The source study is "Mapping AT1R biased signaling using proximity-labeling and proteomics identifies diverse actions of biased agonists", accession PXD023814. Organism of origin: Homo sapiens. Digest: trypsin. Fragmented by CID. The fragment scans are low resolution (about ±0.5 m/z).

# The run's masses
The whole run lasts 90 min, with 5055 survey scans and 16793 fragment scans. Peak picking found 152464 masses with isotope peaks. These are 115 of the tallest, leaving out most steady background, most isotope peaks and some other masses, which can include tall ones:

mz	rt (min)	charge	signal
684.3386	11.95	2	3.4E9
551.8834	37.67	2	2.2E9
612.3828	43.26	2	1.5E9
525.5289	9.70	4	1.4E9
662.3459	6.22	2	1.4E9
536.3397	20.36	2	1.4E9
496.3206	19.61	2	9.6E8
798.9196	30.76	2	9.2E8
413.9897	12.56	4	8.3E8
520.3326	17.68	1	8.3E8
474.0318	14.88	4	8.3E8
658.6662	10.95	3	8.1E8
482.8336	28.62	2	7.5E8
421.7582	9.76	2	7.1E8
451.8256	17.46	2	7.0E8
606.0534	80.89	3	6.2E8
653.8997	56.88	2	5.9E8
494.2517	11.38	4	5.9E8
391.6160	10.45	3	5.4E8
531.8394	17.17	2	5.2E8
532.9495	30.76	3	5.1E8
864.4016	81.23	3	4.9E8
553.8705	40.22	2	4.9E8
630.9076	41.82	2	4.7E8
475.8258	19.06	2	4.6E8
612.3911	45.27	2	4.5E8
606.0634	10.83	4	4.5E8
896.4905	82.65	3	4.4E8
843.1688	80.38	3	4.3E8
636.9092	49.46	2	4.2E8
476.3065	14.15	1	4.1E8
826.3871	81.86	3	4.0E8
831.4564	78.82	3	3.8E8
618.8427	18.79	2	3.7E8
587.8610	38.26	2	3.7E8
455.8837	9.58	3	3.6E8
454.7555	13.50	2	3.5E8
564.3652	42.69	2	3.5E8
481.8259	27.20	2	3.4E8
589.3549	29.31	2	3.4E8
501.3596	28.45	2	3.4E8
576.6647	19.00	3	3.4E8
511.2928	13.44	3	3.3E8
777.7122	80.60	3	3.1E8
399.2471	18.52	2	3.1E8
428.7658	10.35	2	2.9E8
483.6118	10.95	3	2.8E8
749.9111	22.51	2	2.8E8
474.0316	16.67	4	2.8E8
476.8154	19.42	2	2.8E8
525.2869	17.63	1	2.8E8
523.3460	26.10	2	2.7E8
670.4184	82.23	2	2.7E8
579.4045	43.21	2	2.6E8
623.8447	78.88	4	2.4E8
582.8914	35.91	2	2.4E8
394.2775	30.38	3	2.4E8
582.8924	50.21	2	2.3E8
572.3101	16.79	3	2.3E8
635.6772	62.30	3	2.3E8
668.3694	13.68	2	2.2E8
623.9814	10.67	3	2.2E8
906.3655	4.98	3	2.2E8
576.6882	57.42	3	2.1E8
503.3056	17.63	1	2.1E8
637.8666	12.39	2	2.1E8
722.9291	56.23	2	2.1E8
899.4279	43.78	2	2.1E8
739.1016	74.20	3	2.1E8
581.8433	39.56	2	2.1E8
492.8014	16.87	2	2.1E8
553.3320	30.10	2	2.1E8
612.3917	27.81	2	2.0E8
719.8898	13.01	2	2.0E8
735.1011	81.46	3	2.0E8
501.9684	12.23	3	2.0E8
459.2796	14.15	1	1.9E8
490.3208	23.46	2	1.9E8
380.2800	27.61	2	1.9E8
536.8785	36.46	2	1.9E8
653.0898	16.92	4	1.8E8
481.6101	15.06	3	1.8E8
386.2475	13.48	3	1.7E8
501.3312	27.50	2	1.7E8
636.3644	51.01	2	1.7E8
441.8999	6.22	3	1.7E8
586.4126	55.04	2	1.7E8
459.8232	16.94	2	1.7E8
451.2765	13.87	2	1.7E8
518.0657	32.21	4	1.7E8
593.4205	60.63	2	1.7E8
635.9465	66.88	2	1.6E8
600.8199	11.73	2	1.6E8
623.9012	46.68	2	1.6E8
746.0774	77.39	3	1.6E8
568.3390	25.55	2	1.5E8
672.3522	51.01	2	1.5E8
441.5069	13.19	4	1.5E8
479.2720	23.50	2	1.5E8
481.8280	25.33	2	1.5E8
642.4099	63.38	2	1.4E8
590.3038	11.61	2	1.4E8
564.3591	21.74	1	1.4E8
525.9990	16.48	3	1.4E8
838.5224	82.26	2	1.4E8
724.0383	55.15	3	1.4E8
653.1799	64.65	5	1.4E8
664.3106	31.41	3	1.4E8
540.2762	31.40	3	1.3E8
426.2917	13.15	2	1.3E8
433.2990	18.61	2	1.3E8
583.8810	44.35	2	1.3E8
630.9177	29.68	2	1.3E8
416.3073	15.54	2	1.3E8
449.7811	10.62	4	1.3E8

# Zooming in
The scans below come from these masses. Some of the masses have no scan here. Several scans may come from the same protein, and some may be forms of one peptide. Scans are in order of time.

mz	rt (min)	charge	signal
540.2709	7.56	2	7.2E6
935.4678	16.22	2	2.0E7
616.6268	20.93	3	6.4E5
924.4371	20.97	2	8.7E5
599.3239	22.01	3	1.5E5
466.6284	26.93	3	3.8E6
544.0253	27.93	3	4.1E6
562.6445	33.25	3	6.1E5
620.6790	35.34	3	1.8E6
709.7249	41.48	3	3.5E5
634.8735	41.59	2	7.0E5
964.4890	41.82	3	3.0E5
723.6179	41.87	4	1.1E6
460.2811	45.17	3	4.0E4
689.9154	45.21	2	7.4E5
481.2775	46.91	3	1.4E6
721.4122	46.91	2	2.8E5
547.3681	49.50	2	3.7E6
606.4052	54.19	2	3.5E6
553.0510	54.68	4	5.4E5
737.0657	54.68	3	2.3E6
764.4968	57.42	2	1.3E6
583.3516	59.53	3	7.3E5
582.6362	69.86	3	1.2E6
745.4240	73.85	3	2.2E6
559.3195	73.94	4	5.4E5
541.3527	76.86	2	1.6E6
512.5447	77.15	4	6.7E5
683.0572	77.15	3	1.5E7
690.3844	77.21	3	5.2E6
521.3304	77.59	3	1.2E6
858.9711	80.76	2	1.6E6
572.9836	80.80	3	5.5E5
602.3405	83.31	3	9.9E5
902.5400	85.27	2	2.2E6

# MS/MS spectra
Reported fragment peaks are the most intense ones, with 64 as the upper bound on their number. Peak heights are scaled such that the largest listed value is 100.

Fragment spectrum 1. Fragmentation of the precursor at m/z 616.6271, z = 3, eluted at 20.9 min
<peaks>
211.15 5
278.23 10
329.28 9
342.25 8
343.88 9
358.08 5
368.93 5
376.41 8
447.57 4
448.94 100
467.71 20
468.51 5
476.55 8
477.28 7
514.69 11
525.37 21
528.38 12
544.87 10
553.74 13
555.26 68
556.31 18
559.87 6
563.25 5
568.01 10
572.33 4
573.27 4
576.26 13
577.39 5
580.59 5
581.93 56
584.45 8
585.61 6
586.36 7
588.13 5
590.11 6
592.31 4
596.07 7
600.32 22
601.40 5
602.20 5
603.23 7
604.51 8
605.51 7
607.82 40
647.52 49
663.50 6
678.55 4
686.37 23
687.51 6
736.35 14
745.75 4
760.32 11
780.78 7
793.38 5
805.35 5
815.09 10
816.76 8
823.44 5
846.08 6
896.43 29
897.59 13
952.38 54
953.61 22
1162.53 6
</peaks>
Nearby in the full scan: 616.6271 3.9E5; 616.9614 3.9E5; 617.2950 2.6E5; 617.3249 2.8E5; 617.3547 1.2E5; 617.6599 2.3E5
Call: [+229.1629]-C[+57.0215]SVC[+57.0215]SEPIMPEPGR 0.99
From: Zyxin (ZYX, Q15942)
What each peak is: y3 at 329.28, y5 at 555.26, y5 2+ at 278.23, y6 2+ at 343.88, y8 at 896.43, y8 2+ at 448.94, b2 at 477.28, b3 at 576.26, b4 at 736.35, b5 at 823.44, b6 at 952.38, b7 2+ at 525.37, b8 at 1162.53, b8 2+ at 581.93, b9 2+ at 647.52, b11 2+ at 760.32, b5-H2O at 805.35, y6 or y12 2+ at 686.37, y5 M+1 at 556.31, b3 M+1 at 577.39, y8 M+1 at 897.59

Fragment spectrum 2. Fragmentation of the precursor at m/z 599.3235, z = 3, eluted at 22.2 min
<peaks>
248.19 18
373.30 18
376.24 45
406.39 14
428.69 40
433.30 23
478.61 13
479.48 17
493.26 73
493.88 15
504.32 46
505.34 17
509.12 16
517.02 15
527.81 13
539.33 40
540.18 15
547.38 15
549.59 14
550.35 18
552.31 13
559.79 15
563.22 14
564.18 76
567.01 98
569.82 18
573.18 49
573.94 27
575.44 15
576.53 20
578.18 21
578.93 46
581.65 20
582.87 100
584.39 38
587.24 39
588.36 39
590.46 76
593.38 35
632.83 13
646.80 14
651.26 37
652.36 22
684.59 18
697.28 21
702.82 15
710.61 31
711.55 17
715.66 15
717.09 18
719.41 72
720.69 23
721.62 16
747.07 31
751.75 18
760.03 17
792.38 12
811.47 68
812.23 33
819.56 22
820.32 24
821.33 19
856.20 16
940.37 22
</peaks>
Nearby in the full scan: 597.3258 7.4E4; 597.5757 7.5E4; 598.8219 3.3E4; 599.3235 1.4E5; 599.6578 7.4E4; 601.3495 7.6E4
Call: [+229.1629]-TFIQHEC[+57.0215]FQK[+229.1629] 0.99
From: Plakophilin-2 (PKP2, Q99959)
What each peak is: y1 at 376.24, y2 at 504.32, y3 at 651.26, y4 at 811.47, y4 2+ at 406.39, y5 at 940.37, y6 2+ at 539.33, b4 at 719.41, b5 2+ at 428.69, b6 2+ at 493.26, b7 2+ at 573.18, b8 2+ at 646.80, precursor-H2O 3+ at 593.38, y2 M+1 at 505.34

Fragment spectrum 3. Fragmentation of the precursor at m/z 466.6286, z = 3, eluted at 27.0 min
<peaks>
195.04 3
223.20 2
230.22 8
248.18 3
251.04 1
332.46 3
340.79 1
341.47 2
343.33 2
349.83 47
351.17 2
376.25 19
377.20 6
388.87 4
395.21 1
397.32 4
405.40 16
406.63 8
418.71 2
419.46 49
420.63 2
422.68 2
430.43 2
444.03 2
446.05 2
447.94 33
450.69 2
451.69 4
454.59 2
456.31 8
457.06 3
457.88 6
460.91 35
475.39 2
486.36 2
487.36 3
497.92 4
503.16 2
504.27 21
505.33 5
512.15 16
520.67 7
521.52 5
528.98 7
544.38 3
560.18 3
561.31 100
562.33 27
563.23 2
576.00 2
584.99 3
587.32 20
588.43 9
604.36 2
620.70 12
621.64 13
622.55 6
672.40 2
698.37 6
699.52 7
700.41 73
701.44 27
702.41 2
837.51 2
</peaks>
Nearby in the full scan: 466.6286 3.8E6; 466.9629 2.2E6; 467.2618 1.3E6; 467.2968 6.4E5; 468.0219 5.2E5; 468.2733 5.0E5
Call: [+229.1629]-LLMLHGQK[+229.1629] 0.99
From: Periodic tryptophan protein 2 homolog (PWP2, Q15269)
What each peak is: y1 at 376.25, y2 at 504.27, y3 at 561.31, y4 at 698.37, y4 2+ at 349.83, b1 at 343.33, b2 at 456.31, b3 at 587.32, b4 at 700.41, b5 at 837.51, b5 2+ at 419.46, b6 2+ at 447.94, b7 2+ at 512.15, precursor-H2O 3+ at 460.91, y1 M+1 at 377.20, y2 M+1 at 505.33, y3 M+1 at 562.33, b3 M+1 at 588.43, b4 M+1 at 701.44

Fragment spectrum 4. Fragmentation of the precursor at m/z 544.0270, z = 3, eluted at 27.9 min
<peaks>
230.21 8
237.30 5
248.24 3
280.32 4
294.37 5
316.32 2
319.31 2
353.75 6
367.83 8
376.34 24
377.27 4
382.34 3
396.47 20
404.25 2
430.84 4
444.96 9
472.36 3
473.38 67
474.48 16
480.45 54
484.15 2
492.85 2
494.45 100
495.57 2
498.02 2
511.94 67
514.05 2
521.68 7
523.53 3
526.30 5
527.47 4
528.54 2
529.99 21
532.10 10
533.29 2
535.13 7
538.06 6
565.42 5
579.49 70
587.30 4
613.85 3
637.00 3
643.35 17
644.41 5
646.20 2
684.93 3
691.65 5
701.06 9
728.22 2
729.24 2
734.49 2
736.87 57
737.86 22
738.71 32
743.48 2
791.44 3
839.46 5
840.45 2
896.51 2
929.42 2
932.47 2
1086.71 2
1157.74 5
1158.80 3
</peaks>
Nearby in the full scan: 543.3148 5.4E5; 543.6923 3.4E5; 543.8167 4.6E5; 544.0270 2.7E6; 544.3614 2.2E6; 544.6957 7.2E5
Call: [+229.1629]-K[+229.1629]FGPVVAPK[+229.1629] 0.99
From: Zyxin (ZYX, Q15942)
What each peak is: y1 at 376.34, y2 at 473.38, y4 at 643.35, y6 at 839.46, y7 at 896.51, b1 at 587.30, b1 2+ at 294.37, b2 at 734.49, b2 2+ at 367.83, b3 at 791.44, b3 2+ at 396.47, b4 2+ at 444.96, b5 2+ at 494.45, b6 at 1086.71, b7 at 1157.74, b7 2+ at 579.49, y1 M+1 at 377.27, y2 M+1 at 474.48, y4 M+1 at 644.41, y6 M+1 at 840.45, b7 M+1 at 1158.80

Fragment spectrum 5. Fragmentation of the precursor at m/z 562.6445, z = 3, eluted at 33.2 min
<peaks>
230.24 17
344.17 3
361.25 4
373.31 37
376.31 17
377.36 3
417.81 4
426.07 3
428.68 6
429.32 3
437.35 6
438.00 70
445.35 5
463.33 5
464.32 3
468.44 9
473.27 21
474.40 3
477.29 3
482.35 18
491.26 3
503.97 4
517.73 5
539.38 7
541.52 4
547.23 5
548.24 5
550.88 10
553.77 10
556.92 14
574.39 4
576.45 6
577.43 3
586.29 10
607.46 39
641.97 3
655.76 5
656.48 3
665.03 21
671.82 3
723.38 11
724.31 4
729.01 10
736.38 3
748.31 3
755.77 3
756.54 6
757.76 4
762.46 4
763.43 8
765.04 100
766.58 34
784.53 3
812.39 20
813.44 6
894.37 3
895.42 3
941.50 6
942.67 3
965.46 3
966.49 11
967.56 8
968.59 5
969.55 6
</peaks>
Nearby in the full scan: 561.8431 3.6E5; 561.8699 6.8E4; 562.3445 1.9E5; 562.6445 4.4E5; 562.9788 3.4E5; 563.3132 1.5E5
Call: [+229.1629]-NEIPEEALYK[+229.1629], carrying a sodium ion in place of a proton (+21.982 Da) at an undetermined site 0.90
From: Plasma membrane calcium-transporting ATPase 1 (ATP2B1, P20020)
What each peak is: y1 at 376.31, y2 at 539.38, y4 at 723.38, y5 2+ at 438.00, y7 2+ at 550.88, y8 2+ at 607.46, y9 2+ at 671.82, b1 at 344.17, b2 at 473.27, b3 at 586.29, b5 at 812.39, b6 2+ at 482.35, b7 2+ at 517.73, precursor-H2O 3+ at 556.92, y1 M+1 at 377.36, b2 M+1 at 474.40, y4 M+1 at 724.31, b5 M+1 at 813.44

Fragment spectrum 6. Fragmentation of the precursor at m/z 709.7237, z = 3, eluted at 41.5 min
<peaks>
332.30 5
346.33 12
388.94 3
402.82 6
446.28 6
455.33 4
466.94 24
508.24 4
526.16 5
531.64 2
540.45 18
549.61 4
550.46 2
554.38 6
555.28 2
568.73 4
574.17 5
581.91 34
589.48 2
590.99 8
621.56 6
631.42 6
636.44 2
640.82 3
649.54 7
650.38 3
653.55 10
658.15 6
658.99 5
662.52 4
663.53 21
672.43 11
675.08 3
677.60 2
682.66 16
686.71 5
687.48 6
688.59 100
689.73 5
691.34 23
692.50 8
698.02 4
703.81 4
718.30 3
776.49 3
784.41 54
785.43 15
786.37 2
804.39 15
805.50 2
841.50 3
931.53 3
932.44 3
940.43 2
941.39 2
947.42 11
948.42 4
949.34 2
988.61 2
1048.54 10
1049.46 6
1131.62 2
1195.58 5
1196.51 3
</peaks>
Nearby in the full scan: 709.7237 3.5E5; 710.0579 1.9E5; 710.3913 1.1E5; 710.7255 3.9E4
Call: [+229.1629]-PQVHIQM[+15.9949]TYPLQGLTR 0.99
From: Cell adhesion molecule 1 (CADM1, Q9BY67)
What each peak is: y4 at 446.28, y6 at 687.48, y7 at 784.41, y8 at 947.42, y9 at 1048.54, y10 at 1195.58, y11 2+ at 662.52, b2 at 455.33, b3 at 554.38, b4 at 691.34, b4 2+ at 346.33, b5 at 804.39, b6 at 932.44, b6 2+ at 466.94, b7 2+ at 540.45, b8 2+ at 590.99, b9 2+ at 672.43, b12 2+ at 841.50, y11-H2O 2+ at 653.55, b8-H2O 2+ at 581.91, b9-H2O 2+ at 663.53, a5 at 776.49, b3 M+1 at 555.28, b4 M+1 at 692.50, y7 M+1 at 785.43, b5 M+1 at 805.50, y8 M+1 at 948.42, y9 M+1 at 1049.46, y10 M+1 at 1196.51

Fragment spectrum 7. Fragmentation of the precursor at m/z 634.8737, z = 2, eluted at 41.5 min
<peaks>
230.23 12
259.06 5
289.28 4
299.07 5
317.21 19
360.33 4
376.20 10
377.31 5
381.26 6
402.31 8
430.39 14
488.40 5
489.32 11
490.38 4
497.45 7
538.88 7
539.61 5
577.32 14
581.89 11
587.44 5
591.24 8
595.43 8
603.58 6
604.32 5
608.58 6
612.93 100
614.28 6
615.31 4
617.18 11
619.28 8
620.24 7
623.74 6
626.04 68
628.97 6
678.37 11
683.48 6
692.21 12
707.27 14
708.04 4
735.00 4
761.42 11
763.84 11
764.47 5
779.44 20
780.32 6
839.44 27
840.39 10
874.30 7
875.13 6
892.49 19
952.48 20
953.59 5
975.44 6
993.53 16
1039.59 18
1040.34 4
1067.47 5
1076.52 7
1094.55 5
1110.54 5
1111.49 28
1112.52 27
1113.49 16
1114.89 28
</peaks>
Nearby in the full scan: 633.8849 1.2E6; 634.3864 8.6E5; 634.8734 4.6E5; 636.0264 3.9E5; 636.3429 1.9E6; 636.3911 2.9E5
Call: [+229.1629]-SLFTTLTTR 0.99
From: Ankyrin repeat domain-containing protein 26 (ANKRD26, Q9UPS8)
What each peak is: y5 at 591.24, y7 at 839.44, y8 at 952.48, b1 at 317.21, b2 at 430.39, b3 at 577.32, b4 at 678.37, b5 at 779.44, b6 at 892.49, b7 at 993.53, b8 at 1094.55, y2-NH3 at 259.06, b5-H2O at 761.42, b7-H2O at 975.44, b8-H2O at 1076.52, a1 at 289.28, a2 at 402.31, precursor-H2O 2+ at 626.04, b5 M+1 at 780.32, y7 M+1 at 840.39, y8 M+1 at 953.59

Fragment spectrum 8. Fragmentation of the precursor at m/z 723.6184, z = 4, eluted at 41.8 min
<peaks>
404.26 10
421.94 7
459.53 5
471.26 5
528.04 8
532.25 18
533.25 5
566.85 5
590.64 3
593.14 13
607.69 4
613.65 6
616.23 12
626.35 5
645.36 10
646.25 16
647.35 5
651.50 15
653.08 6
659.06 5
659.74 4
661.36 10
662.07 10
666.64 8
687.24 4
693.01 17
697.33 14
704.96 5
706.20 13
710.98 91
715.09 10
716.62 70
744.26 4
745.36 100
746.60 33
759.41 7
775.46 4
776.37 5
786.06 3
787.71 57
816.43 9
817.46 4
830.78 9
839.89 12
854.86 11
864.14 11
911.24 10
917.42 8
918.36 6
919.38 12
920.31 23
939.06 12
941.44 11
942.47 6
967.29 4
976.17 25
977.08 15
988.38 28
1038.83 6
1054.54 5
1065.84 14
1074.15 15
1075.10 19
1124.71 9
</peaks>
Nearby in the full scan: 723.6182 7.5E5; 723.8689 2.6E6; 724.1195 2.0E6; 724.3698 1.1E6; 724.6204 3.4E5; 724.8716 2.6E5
Call: [+229.1629]-EDDGVPVIC[+57.0215]QVEHPAVTGNLQTQR 0.99
From: Cell adhesion molecule 1 (CADM1, Q9BY67)
What each peak is: y3 at 404.26, y4 at 532.25, y5 at 645.36, y6 at 759.41, y7 at 816.43, y8 at 917.42, y12 2+ at 661.36, y14 2+ at 775.46, y15 2+ at 839.89, y16 2+ at 919.38, y17 2+ at 976.17, y19 2+ at 1074.15, y19 3+ at 716.62, b4 at 646.25, b5 at 745.36, b7 at 941.44, b8 at 1054.54, b12 2+ at 786.06, b13 2+ at 854.86, b16 2+ at 988.38, y4 M+1 at 533.25, b4 M+1 at 647.35, y7 M+1 at 817.46, y8 M+1 at 918.36, b7 M+1 at 942.47

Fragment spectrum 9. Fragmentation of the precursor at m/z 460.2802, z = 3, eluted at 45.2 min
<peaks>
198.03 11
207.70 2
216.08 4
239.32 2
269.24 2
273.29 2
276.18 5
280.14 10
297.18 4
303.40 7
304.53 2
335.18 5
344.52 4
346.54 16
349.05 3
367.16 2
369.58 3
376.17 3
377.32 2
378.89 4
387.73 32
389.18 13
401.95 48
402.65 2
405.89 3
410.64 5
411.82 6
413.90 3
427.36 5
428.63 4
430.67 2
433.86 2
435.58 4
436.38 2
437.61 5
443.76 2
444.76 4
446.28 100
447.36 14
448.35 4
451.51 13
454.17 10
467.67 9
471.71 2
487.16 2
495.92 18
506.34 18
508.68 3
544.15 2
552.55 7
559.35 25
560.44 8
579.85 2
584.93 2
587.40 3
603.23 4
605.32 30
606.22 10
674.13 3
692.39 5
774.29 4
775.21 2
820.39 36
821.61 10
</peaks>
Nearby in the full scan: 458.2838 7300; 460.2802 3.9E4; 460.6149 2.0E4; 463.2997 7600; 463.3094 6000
Call: [+229.1629]-YIVSQLGLTR 0.99
From: Microtubule-associated serine/threonine-protein kinase 2 (MAST2, Q6P0Q8)
What each peak is: y2 at 276.18, y3 at 389.18, y4 at 446.28, y5 at 559.35, y5 2+ at 280.14, y7 2+ at 387.73, b2 at 506.34, b3 at 605.32, b4 at 692.39, b5 at 820.39, b6 2+ at 467.67, b7 2+ at 495.92, b3-H2O at 587.40, b5-H2O 2+ at 401.95, precursor-H2O 3+ at 454.17, y4 M+1 at 447.36, y5 M+1 at 560.44, b3 M+1 at 606.22

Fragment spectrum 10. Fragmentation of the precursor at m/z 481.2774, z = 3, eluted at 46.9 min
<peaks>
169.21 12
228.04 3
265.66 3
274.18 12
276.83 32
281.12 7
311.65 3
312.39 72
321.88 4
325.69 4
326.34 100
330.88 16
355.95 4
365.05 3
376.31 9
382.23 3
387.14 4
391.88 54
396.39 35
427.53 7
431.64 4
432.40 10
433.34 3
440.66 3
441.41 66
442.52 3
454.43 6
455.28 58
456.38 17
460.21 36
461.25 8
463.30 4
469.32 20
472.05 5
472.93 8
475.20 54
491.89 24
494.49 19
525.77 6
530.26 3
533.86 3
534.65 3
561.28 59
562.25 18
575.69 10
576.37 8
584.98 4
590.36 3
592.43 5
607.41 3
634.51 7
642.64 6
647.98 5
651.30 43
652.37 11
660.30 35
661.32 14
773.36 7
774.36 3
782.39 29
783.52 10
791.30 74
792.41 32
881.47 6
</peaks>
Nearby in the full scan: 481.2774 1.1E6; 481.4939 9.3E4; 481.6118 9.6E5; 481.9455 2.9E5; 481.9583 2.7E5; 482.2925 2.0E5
Call: [+229.1629]-PQPVMVTWVR 0.99
From: Cell adhesion molecule 1 (CADM1, Q9BY67)
What each peak is: y2 at 274.18, y3 at 460.21, y4 at 561.28, y4 2+ at 281.12, y5 at 660.30, y5 2+ at 330.88, y6 at 791.30, y6 2+ at 396.39, y8 2+ at 494.49, b2 at 455.28, b4 at 651.30, b4 2+ at 326.34, b5 at 782.39, b5 2+ at 391.88, b6 at 881.47, b6 2+ at 441.41, b7 2+ at 491.89, y6-H2O at 773.36, b6-H2O 2+ at 432.40, b8-H2O 2+ at 575.69, precursor-H2O 3+ at 475.20, b2 M+1 at 456.38, y3 M+1 at 461.25, y4 M+1 at 562.25, b4 M+1 at 652.37, y5 M+1 at 661.32, b5 M+1 at 783.52, y6 M+1 at 792.41

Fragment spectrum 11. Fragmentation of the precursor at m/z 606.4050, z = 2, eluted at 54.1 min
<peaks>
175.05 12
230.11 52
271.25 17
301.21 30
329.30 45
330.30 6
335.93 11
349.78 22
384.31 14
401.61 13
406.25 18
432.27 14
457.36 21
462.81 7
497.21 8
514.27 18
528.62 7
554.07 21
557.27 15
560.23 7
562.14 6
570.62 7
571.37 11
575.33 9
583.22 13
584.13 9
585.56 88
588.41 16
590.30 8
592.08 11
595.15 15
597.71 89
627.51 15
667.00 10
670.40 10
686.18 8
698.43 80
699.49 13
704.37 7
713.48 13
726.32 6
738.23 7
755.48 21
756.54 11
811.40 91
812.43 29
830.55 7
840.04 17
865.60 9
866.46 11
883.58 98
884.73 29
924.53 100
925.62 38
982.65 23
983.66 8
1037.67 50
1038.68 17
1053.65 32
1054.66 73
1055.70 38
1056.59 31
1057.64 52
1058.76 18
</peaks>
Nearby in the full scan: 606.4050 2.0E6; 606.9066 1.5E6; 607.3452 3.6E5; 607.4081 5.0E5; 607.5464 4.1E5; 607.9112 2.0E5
Call: [+229.1629]-VQQILLLR 0.99
From: Ankyrin repeat domain-containing protein 26 (ANKRD26, Q9UPS8)
What each peak is: y1 at 175.05, y4 at 514.27, y5 at 627.51, y6 at 755.48, y7 at 883.58, b1 at 329.30, b2 at 457.36, b3 at 585.56, b4 at 698.43, b5 at 811.40, b6 at 924.53, b7 at 1037.67, y2-NH3 at 271.25, y3-NH3 at 384.31, y4-NH3 at 497.21, y7-NH3 at 866.46, a1 at 301.21, a3 at 557.27, precursor-H2O 2+ at 597.71, b4 M+1 at 699.49, y6 M+1 at 756.54, b5 M+1 at 812.43, y7 M+1 at 884.73, b6 M+1 at 925.62, b7 M+1 at 1038.68

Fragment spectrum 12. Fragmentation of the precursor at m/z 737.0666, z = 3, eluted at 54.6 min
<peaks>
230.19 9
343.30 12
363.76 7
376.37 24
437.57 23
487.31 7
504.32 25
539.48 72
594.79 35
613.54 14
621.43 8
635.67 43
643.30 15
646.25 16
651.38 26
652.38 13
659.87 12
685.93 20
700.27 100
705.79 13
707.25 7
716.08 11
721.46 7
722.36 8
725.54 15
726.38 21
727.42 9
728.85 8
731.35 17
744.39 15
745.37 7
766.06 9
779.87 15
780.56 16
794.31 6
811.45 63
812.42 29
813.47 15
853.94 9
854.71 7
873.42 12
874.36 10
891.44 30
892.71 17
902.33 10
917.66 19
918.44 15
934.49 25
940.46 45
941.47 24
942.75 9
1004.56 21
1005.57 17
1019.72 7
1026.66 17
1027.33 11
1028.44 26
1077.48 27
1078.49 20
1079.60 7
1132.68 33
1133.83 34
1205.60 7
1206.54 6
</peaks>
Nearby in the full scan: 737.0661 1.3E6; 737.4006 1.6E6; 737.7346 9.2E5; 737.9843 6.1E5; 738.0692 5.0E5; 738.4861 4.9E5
Relative to scan 2, the neutral mass is about 413.23 Da heavier. Recurring here: scan 2's y1, y2, y3, y4, y5 and y6 2+. Moved by the same mass, divided by the ion's charge: that scan's b4 to 1132.68 (b9 here), b5 2+ to 635.67 (b10 2+ here), b6 2+ to 700.27 (b11 2+ here), b7 2+ to 779.87 (b12 2+ here).
Call: [+229.1629]-ISAAATFIQHEC[+57.0215]FQK[+229.1629] 0.99
From: Plakophilin-2 (PKP2, Q99959)
What each peak is: y1 at 376.37, y2 at 504.32, y3 at 651.38, y4 at 811.45, y5 at 940.46, y6 at 1077.48, y6 2+ at 539.48, y7 at 1205.60, y8 2+ at 659.87, b1 at 343.30, b5 at 643.30, b6 at 744.39, b7 at 891.44, b8 at 1004.56, b9 at 1132.68, b10 2+ at 635.67, b11 2+ at 700.27, b12 2+ at 779.87, b14 2+ at 917.66, y2-NH3 at 487.31, y4-NH3 at 794.31, b6-H2O at 726.38, y7-H2O 2+ or y7-NH3 2+ at 594.79, precursor-H2O 3+ at 731.35, y3 M+1 at 652.38, b6-H2O M+1 at 727.42, b6 M+1 at 745.37, y4 M+1 at 812.42, y5 M+1 at 941.47, b8 M+1 at 1005.57, y6 M+1 at 1078.49, y7 M+1 at 1206.54

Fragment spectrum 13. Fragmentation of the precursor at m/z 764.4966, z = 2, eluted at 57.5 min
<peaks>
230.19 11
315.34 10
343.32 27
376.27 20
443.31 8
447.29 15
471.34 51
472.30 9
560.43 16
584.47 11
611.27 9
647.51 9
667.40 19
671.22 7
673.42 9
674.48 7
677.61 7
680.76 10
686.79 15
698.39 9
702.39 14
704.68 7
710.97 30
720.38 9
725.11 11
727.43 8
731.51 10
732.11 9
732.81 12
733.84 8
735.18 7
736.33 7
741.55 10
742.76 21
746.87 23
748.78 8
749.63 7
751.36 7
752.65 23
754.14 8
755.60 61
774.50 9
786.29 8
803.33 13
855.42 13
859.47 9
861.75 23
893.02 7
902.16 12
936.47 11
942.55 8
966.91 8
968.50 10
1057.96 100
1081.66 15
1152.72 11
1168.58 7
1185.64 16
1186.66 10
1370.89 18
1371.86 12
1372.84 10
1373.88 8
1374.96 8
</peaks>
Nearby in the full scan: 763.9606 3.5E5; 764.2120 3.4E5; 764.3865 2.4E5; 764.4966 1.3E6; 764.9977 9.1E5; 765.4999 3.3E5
Call: [+229.1629]-LQPVSTILAK[+229.1629] 0.99
From: Probable helicase with zinc finger domain (HELZ, P42694)
What each peak is: y1 at 376.27, y2 at 447.29, y3 at 560.43, y4 at 673.42, y5 at 774.50, y9 at 1185.64, b1 at 343.32, b2 at 471.34, b4 at 667.40, b6 at 855.42, b7 at 968.50, b8 at 1081.66, b9 at 1152.72, y7-H2O at 942.55, y9-NH3 at 1168.58, y9-H2O 2+ at 584.47, a1 at 315.34, a2 at 443.31, precursor-H2O 2+ at 755.60, b2 M+1 at 472.30, y9 M+1 at 1186.66

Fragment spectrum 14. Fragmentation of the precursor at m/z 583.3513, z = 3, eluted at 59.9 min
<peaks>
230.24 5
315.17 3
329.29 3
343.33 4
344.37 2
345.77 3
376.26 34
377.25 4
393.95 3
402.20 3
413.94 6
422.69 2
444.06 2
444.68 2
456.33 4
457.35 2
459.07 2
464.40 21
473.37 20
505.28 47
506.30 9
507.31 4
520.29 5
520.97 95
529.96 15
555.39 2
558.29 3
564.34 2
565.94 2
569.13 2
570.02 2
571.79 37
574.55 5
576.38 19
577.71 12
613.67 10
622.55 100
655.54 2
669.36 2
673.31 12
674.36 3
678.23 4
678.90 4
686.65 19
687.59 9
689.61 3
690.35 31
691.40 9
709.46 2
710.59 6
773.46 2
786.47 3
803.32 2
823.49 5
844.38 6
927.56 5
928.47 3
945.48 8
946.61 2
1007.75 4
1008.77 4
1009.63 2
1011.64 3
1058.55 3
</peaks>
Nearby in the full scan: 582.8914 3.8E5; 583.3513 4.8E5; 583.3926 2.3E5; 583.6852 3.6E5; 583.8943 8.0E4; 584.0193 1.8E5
Call: [+229.1629]-VILMSATLNAEK[+229.1629] 0.99
From: ATP-dependent DNA/RNA helicase DHX36 (DHX36, Q9H2U1)
What each peak is: y1 at 376.26, y2 at 505.28, y3 at 576.38, y4 at 690.35, y5 2+ at 402.20, y11 2+ at 710.59, b1 at 329.29, b3 at 555.39, b5 at 773.46, b6 2+ at 422.69, b7 at 945.48, b7 2+ at 473.37, b8 at 1058.55, b8 2+ at 529.96, b10 2+ at 622.55, y3-H2O at 558.29, y4-NH3 at 673.31, y5-NH3 at 786.47, b7-H2O at 927.56, b7-H2O 2+ at 464.40, b8-H2O 2+ at 520.97, y1 M+1 at 377.25, y2 M+1 at 506.30, y4-NH3 M+1 at 674.36, y4 M+1 at 691.40, b7-H2O M+1 at 928.47, b7 M+1 at 946.61

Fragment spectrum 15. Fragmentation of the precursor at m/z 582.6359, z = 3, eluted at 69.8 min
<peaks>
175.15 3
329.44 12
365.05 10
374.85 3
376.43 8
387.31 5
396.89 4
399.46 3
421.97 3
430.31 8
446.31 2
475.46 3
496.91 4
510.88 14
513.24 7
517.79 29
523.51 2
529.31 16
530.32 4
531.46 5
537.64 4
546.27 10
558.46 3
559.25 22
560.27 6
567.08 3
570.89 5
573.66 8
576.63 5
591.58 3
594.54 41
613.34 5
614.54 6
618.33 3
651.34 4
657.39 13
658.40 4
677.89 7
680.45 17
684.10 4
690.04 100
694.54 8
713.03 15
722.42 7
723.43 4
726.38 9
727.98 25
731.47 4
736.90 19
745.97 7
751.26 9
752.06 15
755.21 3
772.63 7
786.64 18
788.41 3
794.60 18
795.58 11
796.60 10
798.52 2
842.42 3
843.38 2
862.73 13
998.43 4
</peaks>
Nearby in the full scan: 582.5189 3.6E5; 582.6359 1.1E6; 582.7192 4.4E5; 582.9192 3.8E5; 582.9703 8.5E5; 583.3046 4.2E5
Call: [+229.1629]-EAEYFELPELVR plus a sodium ion in place of a proton (+21.982 Da), site not determined 0.90
From: BTB/POZ domain-containing protein KCTD12 (KCTD12, Q96CX2)
What each peak is: y1 at 175.15, y3 at 387.31, y5 at 613.34, y6 at 726.38, y9 2+ at 594.54, b3 at 559.25, b4 at 722.42, b6 2+ at 510.88, b9 2+ at 680.45, b10 2+ at 736.90, b11 2+ at 786.64, b10-H2O 2+ at 727.98, b3 M+1 at 560.27, b4 M+1 at 723.43

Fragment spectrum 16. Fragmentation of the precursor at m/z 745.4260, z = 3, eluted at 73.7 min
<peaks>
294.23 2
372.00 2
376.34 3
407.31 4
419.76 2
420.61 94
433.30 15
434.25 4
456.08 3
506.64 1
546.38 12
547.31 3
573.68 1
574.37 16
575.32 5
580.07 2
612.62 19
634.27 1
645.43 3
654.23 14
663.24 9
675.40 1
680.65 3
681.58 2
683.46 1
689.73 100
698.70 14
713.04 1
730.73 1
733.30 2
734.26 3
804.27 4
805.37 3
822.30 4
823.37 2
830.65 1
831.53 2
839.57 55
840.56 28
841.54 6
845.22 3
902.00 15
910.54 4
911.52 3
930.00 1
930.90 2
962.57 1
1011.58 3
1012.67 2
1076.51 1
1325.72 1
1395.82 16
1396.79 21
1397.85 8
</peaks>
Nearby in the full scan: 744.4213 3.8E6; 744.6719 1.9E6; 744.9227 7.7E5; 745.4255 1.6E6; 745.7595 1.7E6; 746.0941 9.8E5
Call: [+229.1629]-TSGVPSGFNFTAPPVLGK[+229.1629] 0.99
From: Nuclear pore complex protein Nup214 (NUP214, P35658)
What each peak is: y1 at 376.34, y2 at 433.30, y3 at 546.38, y4 at 645.43, y5 2+ at 372.00, y6 at 839.57, y6 2+ at 420.61, y7 at 910.54, y7 2+ at 456.08, y8 at 1011.58, b4 at 574.37, b10 2+ at 612.62, b11 2+ at 663.24, b12 at 1395.82, b12 2+ at 698.70, b15 2+ at 845.22, b12-H2O 2+ at 689.73, y2 M+1 at 434.25, y3 M+1 at 547.31, b4 M+1 at 575.32, y6 M+1 at 840.56, y8 M+1 at 1012.67

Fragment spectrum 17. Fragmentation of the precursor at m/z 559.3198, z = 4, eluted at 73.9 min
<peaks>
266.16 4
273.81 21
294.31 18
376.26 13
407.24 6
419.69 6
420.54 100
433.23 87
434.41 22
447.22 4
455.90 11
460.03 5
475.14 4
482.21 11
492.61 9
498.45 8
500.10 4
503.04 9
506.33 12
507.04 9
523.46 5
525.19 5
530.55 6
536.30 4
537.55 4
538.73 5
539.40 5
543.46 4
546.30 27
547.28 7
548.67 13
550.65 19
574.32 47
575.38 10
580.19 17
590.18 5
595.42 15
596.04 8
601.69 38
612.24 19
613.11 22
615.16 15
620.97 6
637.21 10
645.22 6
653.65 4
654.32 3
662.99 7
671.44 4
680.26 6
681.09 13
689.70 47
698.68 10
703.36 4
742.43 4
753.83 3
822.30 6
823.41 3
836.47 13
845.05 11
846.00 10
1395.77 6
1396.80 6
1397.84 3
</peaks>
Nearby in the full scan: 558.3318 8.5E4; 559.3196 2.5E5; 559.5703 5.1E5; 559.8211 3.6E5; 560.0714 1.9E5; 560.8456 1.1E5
Same neutral mass as scan 16, at another charge and at about the same time. The peaks in common include that scan's b12 2+, b15 2+, y1, y2, y3, y4, y6 2+ and y7 2+.
Call: [+229.1629]-TSGVPSGFNFTAPPVLGK[+229.1629] 0.99
From: Nuclear pore complex protein Nup214 (NUP214, P35658)
What each peak is: y1 at 376.26, y2 at 433.23, y3 at 546.30, y3 2+ at 273.81, y4 at 645.22, y5 at 742.43, y6 2+ at 420.54, y7 2+ at 455.90, y8 2+ at 506.33, y9 2+ at 580.19, y10 2+ at 637.21, b3 at 475.14, b4 at 574.32, b5 at 671.44, b9 2+ at 538.73, b10 2+ at 612.24, b11 2+ at 662.99, b12 at 1395.77, b12 2+ at 698.68, b15 2+ at 845.05, b12-H2O 2+ at 689.70, a3 at 447.22, y2 M+1 at 434.41, y3 M+1 at 547.28, b4 M+1 at 575.38, b12 M+1 at 1396.80

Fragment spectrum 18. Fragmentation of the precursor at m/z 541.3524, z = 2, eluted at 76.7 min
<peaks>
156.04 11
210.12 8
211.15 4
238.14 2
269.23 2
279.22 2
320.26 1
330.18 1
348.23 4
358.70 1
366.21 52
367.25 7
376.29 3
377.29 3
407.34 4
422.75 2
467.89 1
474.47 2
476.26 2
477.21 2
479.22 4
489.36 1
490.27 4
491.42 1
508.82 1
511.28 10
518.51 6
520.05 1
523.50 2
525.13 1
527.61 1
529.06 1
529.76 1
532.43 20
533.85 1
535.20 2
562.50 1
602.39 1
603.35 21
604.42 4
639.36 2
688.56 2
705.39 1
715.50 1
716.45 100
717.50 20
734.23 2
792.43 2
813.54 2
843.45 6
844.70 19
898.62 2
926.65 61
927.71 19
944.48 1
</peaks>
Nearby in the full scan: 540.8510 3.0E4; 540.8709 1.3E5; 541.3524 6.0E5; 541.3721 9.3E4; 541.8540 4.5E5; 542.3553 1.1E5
Call: [+229.1629]-FLIIPLH 0.99
From: ATP-dependent DNA/RNA helicase DHX36 (DHX36, Q9H2U1)
What each peak is: y1 at 156.04, y2 at 269.23, y3 at 366.21, y4 at 479.22, b1 at 377.29, b2 at 490.27, b3 at 603.35, b4 at 716.45, b5 at 813.54, b6 at 926.65, y3-H2O at 348.23, a6 at 898.62, precursor-H2O 2+ at 532.43, y3 M+1 at 367.25, b2 M+1 at 491.42, b3 M+1 at 604.42, b4 M+1 at 717.50, b6 M+1 at 927.71

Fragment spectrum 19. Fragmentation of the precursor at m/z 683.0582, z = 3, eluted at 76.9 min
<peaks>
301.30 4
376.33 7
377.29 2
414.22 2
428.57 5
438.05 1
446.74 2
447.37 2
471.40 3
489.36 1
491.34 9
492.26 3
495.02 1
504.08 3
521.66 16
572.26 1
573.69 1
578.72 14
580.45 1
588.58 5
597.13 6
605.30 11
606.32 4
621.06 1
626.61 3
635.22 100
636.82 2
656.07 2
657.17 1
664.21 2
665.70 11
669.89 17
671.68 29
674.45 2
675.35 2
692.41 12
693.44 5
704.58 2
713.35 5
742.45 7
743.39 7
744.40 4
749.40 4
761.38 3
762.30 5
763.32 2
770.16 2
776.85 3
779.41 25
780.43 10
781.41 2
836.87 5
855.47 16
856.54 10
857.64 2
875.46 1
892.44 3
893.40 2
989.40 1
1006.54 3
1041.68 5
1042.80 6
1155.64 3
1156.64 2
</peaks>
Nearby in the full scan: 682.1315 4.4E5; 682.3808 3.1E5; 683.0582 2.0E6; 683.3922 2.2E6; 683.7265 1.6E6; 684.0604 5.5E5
Call: [+229.1629]-QITGLLWNLSSNDK[+229.1629] 0.99
From: a variant or close relative of Plakophilin-2 (PKP2, Q99959)
What each peak is: y1 at 376.33, y2 at 491.34, y3 at 605.30, y4 at 692.41, y5 at 779.41, y6 at 892.44, y7 at 1006.54, b2 at 471.40, b5 at 742.45, b6 at 855.47, b7 at 1041.68, b7 2+ at 521.66, b8 at 1155.64, b8 2+ at 578.72, b9 2+ at 635.22, y4-NH3 at 675.35, y5-H2O at 761.38, b10-H2O 2+ or b10-NH3 2+ at 669.89, y1 M+1 at 377.29, y2 M+1 at 492.26, y3 M+1 at 606.32, y4 M+1 at 693.44, y5 M+1 at 780.43, b6 M+1 at 856.54, y6 M+1 at 893.40, b8 M+1 at 1156.64

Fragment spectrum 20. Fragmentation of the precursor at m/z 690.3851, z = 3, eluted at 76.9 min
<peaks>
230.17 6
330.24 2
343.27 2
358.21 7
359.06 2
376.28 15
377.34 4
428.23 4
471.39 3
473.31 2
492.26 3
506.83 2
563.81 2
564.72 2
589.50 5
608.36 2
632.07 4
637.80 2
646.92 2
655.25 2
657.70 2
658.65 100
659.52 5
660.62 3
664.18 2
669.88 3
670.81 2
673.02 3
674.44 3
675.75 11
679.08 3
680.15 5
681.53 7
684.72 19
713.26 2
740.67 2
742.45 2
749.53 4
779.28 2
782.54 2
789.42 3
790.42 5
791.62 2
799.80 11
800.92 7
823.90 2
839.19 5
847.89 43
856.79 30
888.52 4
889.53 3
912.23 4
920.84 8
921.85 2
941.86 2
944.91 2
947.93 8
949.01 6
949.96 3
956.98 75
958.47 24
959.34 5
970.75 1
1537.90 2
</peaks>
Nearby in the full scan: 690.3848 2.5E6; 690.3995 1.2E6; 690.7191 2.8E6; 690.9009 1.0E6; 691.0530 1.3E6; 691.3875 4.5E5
Call: [+229.1629]-QITGLLWNLSSNDK[+229.1629] + a sodium ion in place of a proton (+21.982 Da) (site open) 0.25; or other 0.75
From: a variant or close relative of Plakophilin-2 (PKP2, Q99959), if the peptide is right
What each peak is: y1 at 376.28, y9 2+ at 664.18, y11 2+ at 749.53, y12 2+ at 799.80, y13 2+ at 856.79, b2 at 471.39, b13 2+ at 847.89, a1 at 330.24, precursor-H2O 3+ at 684.72, y1 M+1 at 377.34

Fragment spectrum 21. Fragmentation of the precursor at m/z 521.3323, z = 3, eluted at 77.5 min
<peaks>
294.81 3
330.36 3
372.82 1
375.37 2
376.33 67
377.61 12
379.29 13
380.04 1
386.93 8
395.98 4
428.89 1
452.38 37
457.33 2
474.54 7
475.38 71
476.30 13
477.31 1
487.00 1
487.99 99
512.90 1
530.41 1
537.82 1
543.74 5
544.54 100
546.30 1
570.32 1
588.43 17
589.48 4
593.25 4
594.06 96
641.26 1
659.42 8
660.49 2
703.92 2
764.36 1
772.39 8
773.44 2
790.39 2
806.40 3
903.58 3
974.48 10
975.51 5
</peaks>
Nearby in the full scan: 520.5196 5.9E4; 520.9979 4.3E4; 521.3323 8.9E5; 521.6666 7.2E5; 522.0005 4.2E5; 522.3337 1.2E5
Call: [+229.1629]-AIRADFALVK[+229.1629] 0.99
From: Succinyl-CoA:3-ketoacid coenzyme A transferase 2, mitochondrial (OXCT2, Q9BYC2)
What each peak is: y1 at 376.33, y2 at 475.38, y3 at 588.43, y3 2+ at 294.81, y4 at 659.42, y4 2+ at 330.36, y5 at 806.40, b6 2+ at 452.38, b7 at 974.48, b7 2+ at 487.99, b8 2+ at 544.54, b9 2+ at 594.06, y2-H2O at 457.33, y8-H2O 3+ at 377.61, y2 M+1 at 476.30, y3 M+1 at 589.48, y4 M+1 at 660.49, b7 M+1 at 975.51

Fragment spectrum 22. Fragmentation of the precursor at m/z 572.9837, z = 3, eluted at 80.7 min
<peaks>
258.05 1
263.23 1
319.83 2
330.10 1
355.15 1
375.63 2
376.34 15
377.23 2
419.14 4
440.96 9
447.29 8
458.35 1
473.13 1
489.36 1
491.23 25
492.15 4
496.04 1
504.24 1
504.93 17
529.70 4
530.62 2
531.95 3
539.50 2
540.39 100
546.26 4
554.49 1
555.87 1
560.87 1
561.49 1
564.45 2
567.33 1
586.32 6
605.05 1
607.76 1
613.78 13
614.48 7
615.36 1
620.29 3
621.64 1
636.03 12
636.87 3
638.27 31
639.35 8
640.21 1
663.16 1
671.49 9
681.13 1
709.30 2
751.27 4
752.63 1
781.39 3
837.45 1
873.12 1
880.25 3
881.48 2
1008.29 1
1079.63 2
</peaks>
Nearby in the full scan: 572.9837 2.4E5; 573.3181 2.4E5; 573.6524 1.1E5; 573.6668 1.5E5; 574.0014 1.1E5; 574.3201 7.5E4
Call: [+229.1629]-FNFLEQAFDK[+229.1629] 0.99
From: BTB/POZ domain-containing protein KCTD12 (KCTD12, Q96CX2)
What each peak is: y4 at 709.30, y5 at 837.45, y5 2+ at 419.14, b4 at 751.27, b5 2+ at 440.96, b6 2+ at 504.93, b9 2+ at 671.49, y1 or b4 2+ at 376.34, y2 or b2 at 491.23, y7 2+ or b7 2+ at 540.39, y8 2+ or b8 2+ at 613.78, y3 or b3 at 638.27

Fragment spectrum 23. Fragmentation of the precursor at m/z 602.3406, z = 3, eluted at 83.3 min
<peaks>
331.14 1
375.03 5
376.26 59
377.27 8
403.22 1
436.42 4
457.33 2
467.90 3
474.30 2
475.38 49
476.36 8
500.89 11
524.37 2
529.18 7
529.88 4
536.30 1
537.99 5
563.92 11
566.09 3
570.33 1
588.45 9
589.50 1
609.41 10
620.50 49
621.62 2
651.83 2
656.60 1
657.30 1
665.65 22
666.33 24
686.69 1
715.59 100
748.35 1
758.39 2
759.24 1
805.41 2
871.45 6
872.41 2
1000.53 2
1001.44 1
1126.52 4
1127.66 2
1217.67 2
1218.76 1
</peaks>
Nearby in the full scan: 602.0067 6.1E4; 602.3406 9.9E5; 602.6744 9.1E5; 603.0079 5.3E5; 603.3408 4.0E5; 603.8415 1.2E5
Call: [+229.1629]-FFSFIEGC[+57.0215]LVK[+229.1629] 0.99
From: Mitogen-activated protein kinase kinase kinase kinase 4 (MAP4K4, O95819)
What each peak is: y1 at 376.26, y2 at 475.38, y3 at 588.45, y6 2+ at 467.90, b4 at 758.39, b5 at 871.45, b5 2+ at 436.42, b6 at 1000.53, b6 2+ at 500.89, b7 2+ at 529.18, b8 2+ at 609.41, b9 2+ at 666.33, b10 2+ at 715.59, y2-H2O at 457.33, y2 M+1 at 476.36, y3 M+1 at 589.50, b4 M+1 at 759.24, b5 M+1 at 872.41, b6 M+1 at 1001.44

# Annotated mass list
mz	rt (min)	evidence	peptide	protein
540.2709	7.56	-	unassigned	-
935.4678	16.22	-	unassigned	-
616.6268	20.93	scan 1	[+229.1629]-C[+57.0215]SVC[+57.0215]SEPIMPEPGR	ZYX
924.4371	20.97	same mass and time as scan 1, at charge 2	[+229.1629]-C[+57.0215]SVC[+57.0215]SEPIMPEPGR	ZYX
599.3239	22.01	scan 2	[+229.1629]-TFIQHEC[+57.0215]FQK[+229.1629]	PKP2
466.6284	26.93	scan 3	[+229.1629]-LLMLHGQK[+229.1629]	PWP2
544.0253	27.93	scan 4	[+229.1629]-K[+229.1629]FGPVVAPK[+229.1629]	ZYX
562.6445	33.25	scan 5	[+229.1629]-NEIPEEALYK[+229.1629] with a sodium ion in place of a proton (+21.982 Da) (unlocalised)	ATP2B1
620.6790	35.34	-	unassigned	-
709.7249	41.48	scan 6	[+229.1629]-PQVHIQM[+15.9949]TYPLQGLTR	CADM1
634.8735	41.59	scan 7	[+229.1629]-SLFTTLTTR	ANKRD26
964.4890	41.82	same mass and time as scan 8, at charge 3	[+229.1629]-EDDGVPVIC[+57.0215]QVEHPAVTGNLQTQR	CADM1
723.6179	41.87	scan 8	[+229.1629]-EDDGVPVIC[+57.0215]QVEHPAVTGNLQTQR	CADM1
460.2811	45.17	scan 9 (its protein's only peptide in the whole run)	[+229.1629]-YIVSQLGLTR	MAST2 (rests on one peptide)
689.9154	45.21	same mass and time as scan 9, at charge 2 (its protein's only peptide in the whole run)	[+229.1629]-YIVSQLGLTR	MAST2 (rests on one peptide)
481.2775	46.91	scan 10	[+229.1629]-PQPVMVTWVR	CADM1
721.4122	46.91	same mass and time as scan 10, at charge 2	[+229.1629]-PQPVMVTWVR	CADM1
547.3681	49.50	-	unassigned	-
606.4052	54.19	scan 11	[+229.1629]-VQQILLLR	ANKRD26
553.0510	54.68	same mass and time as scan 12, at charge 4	[+229.1629]-ISAAATFIQHEC[+57.0215]FQK[+229.1629]	PKP2
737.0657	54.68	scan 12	[+229.1629]-ISAAATFIQHEC[+57.0215]FQK[+229.1629]	PKP2
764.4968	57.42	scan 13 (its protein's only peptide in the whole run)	[+229.1629]-LQPVSTILAK[+229.1629]	HELZ (rests on one peptide)
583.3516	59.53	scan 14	[+229.1629]-VILMSATLNAEK[+229.1629]	DHX36
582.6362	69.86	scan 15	[+229.1629]-EAEYFELPELVR, carrying a sodium ion in place of a proton (+21.982 Da) at an undetermined site	KCTD12
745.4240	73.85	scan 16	[+229.1629]-TSGVPSGFNFTAPPVLGK[+229.1629]	NUP214
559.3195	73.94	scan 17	[+229.1629]-TSGVPSGFNFTAPPVLGK[+229.1629]	NUP214
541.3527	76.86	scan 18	[+229.1629]-FLIIPLH	DHX36
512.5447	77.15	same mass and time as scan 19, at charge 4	[+229.1629]-QITGLLWNLSSNDK[+229.1629]	a variant or close relative of PKP2
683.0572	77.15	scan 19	[+229.1629]-QITGLLWNLSSNDK[+229.1629]	a variant or close relative of PKP2
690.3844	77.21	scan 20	[+229.1629]-QITGLLWNLSSNDK[+229.1629] and a sodium ion in place of a proton (+21.982 Da), position not fixed by the fragments (only a guess)	a variant or close relative of PKP2, if the peptide is right
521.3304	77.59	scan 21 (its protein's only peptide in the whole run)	[+229.1629]-AIRADFALVK[+229.1629]	OXCT2 (rests on one peptide)
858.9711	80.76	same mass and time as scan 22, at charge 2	[+229.1629]-FNFLEQAFDK[+229.1629]	KCTD12
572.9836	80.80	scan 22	[+229.1629]-FNFLEQAFDK[+229.1629]	KCTD12
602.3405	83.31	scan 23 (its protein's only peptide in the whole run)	[+229.1629]-FFSFIEGC[+57.0215]LVK[+229.1629]	MAP4K4 (rests on one peptide)
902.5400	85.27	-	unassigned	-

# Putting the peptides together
- Scans 1 and 4: 2 peptides of Zyxin (ZYX, Q15942). These scans cover residues 25-33 and 504-517 of its 572 residues.
- Scans 2, 12 and 19: 3 peptides of Plakophilin-2 (PKP2, Q99959) or of its close relatives. Scan 20 may belong here too.
- Scans 6, 8 and 10: 3 peptides of Cell adhesion molecule 1 (CADM1, Q9BY67). These scans cover residues 212-235, 243-258 and 273-282 of its 442 residues.
- Scans 7 and 11: 2 peptides of Ankyrin repeat domain-containing protein 26 (ANKRD26, Q9UPS8). These scans cover residues 62-69 and 1596-1604 of its 1710 residues.
- Scans 14 and 18: 2 peptides of ATP-dependent DNA/RNA helicase DHX36 (DHX36, Q9H2U1). These scans cover residues 362-373 and 519-525 of its 1008 residues.
- Scans 15 and 22: 2 peptides of BTB/POZ domain-containing protein KCTD12 (KCTD12, Q96CX2). These scans cover residues 116-127 and 274-283 of its 325 residues.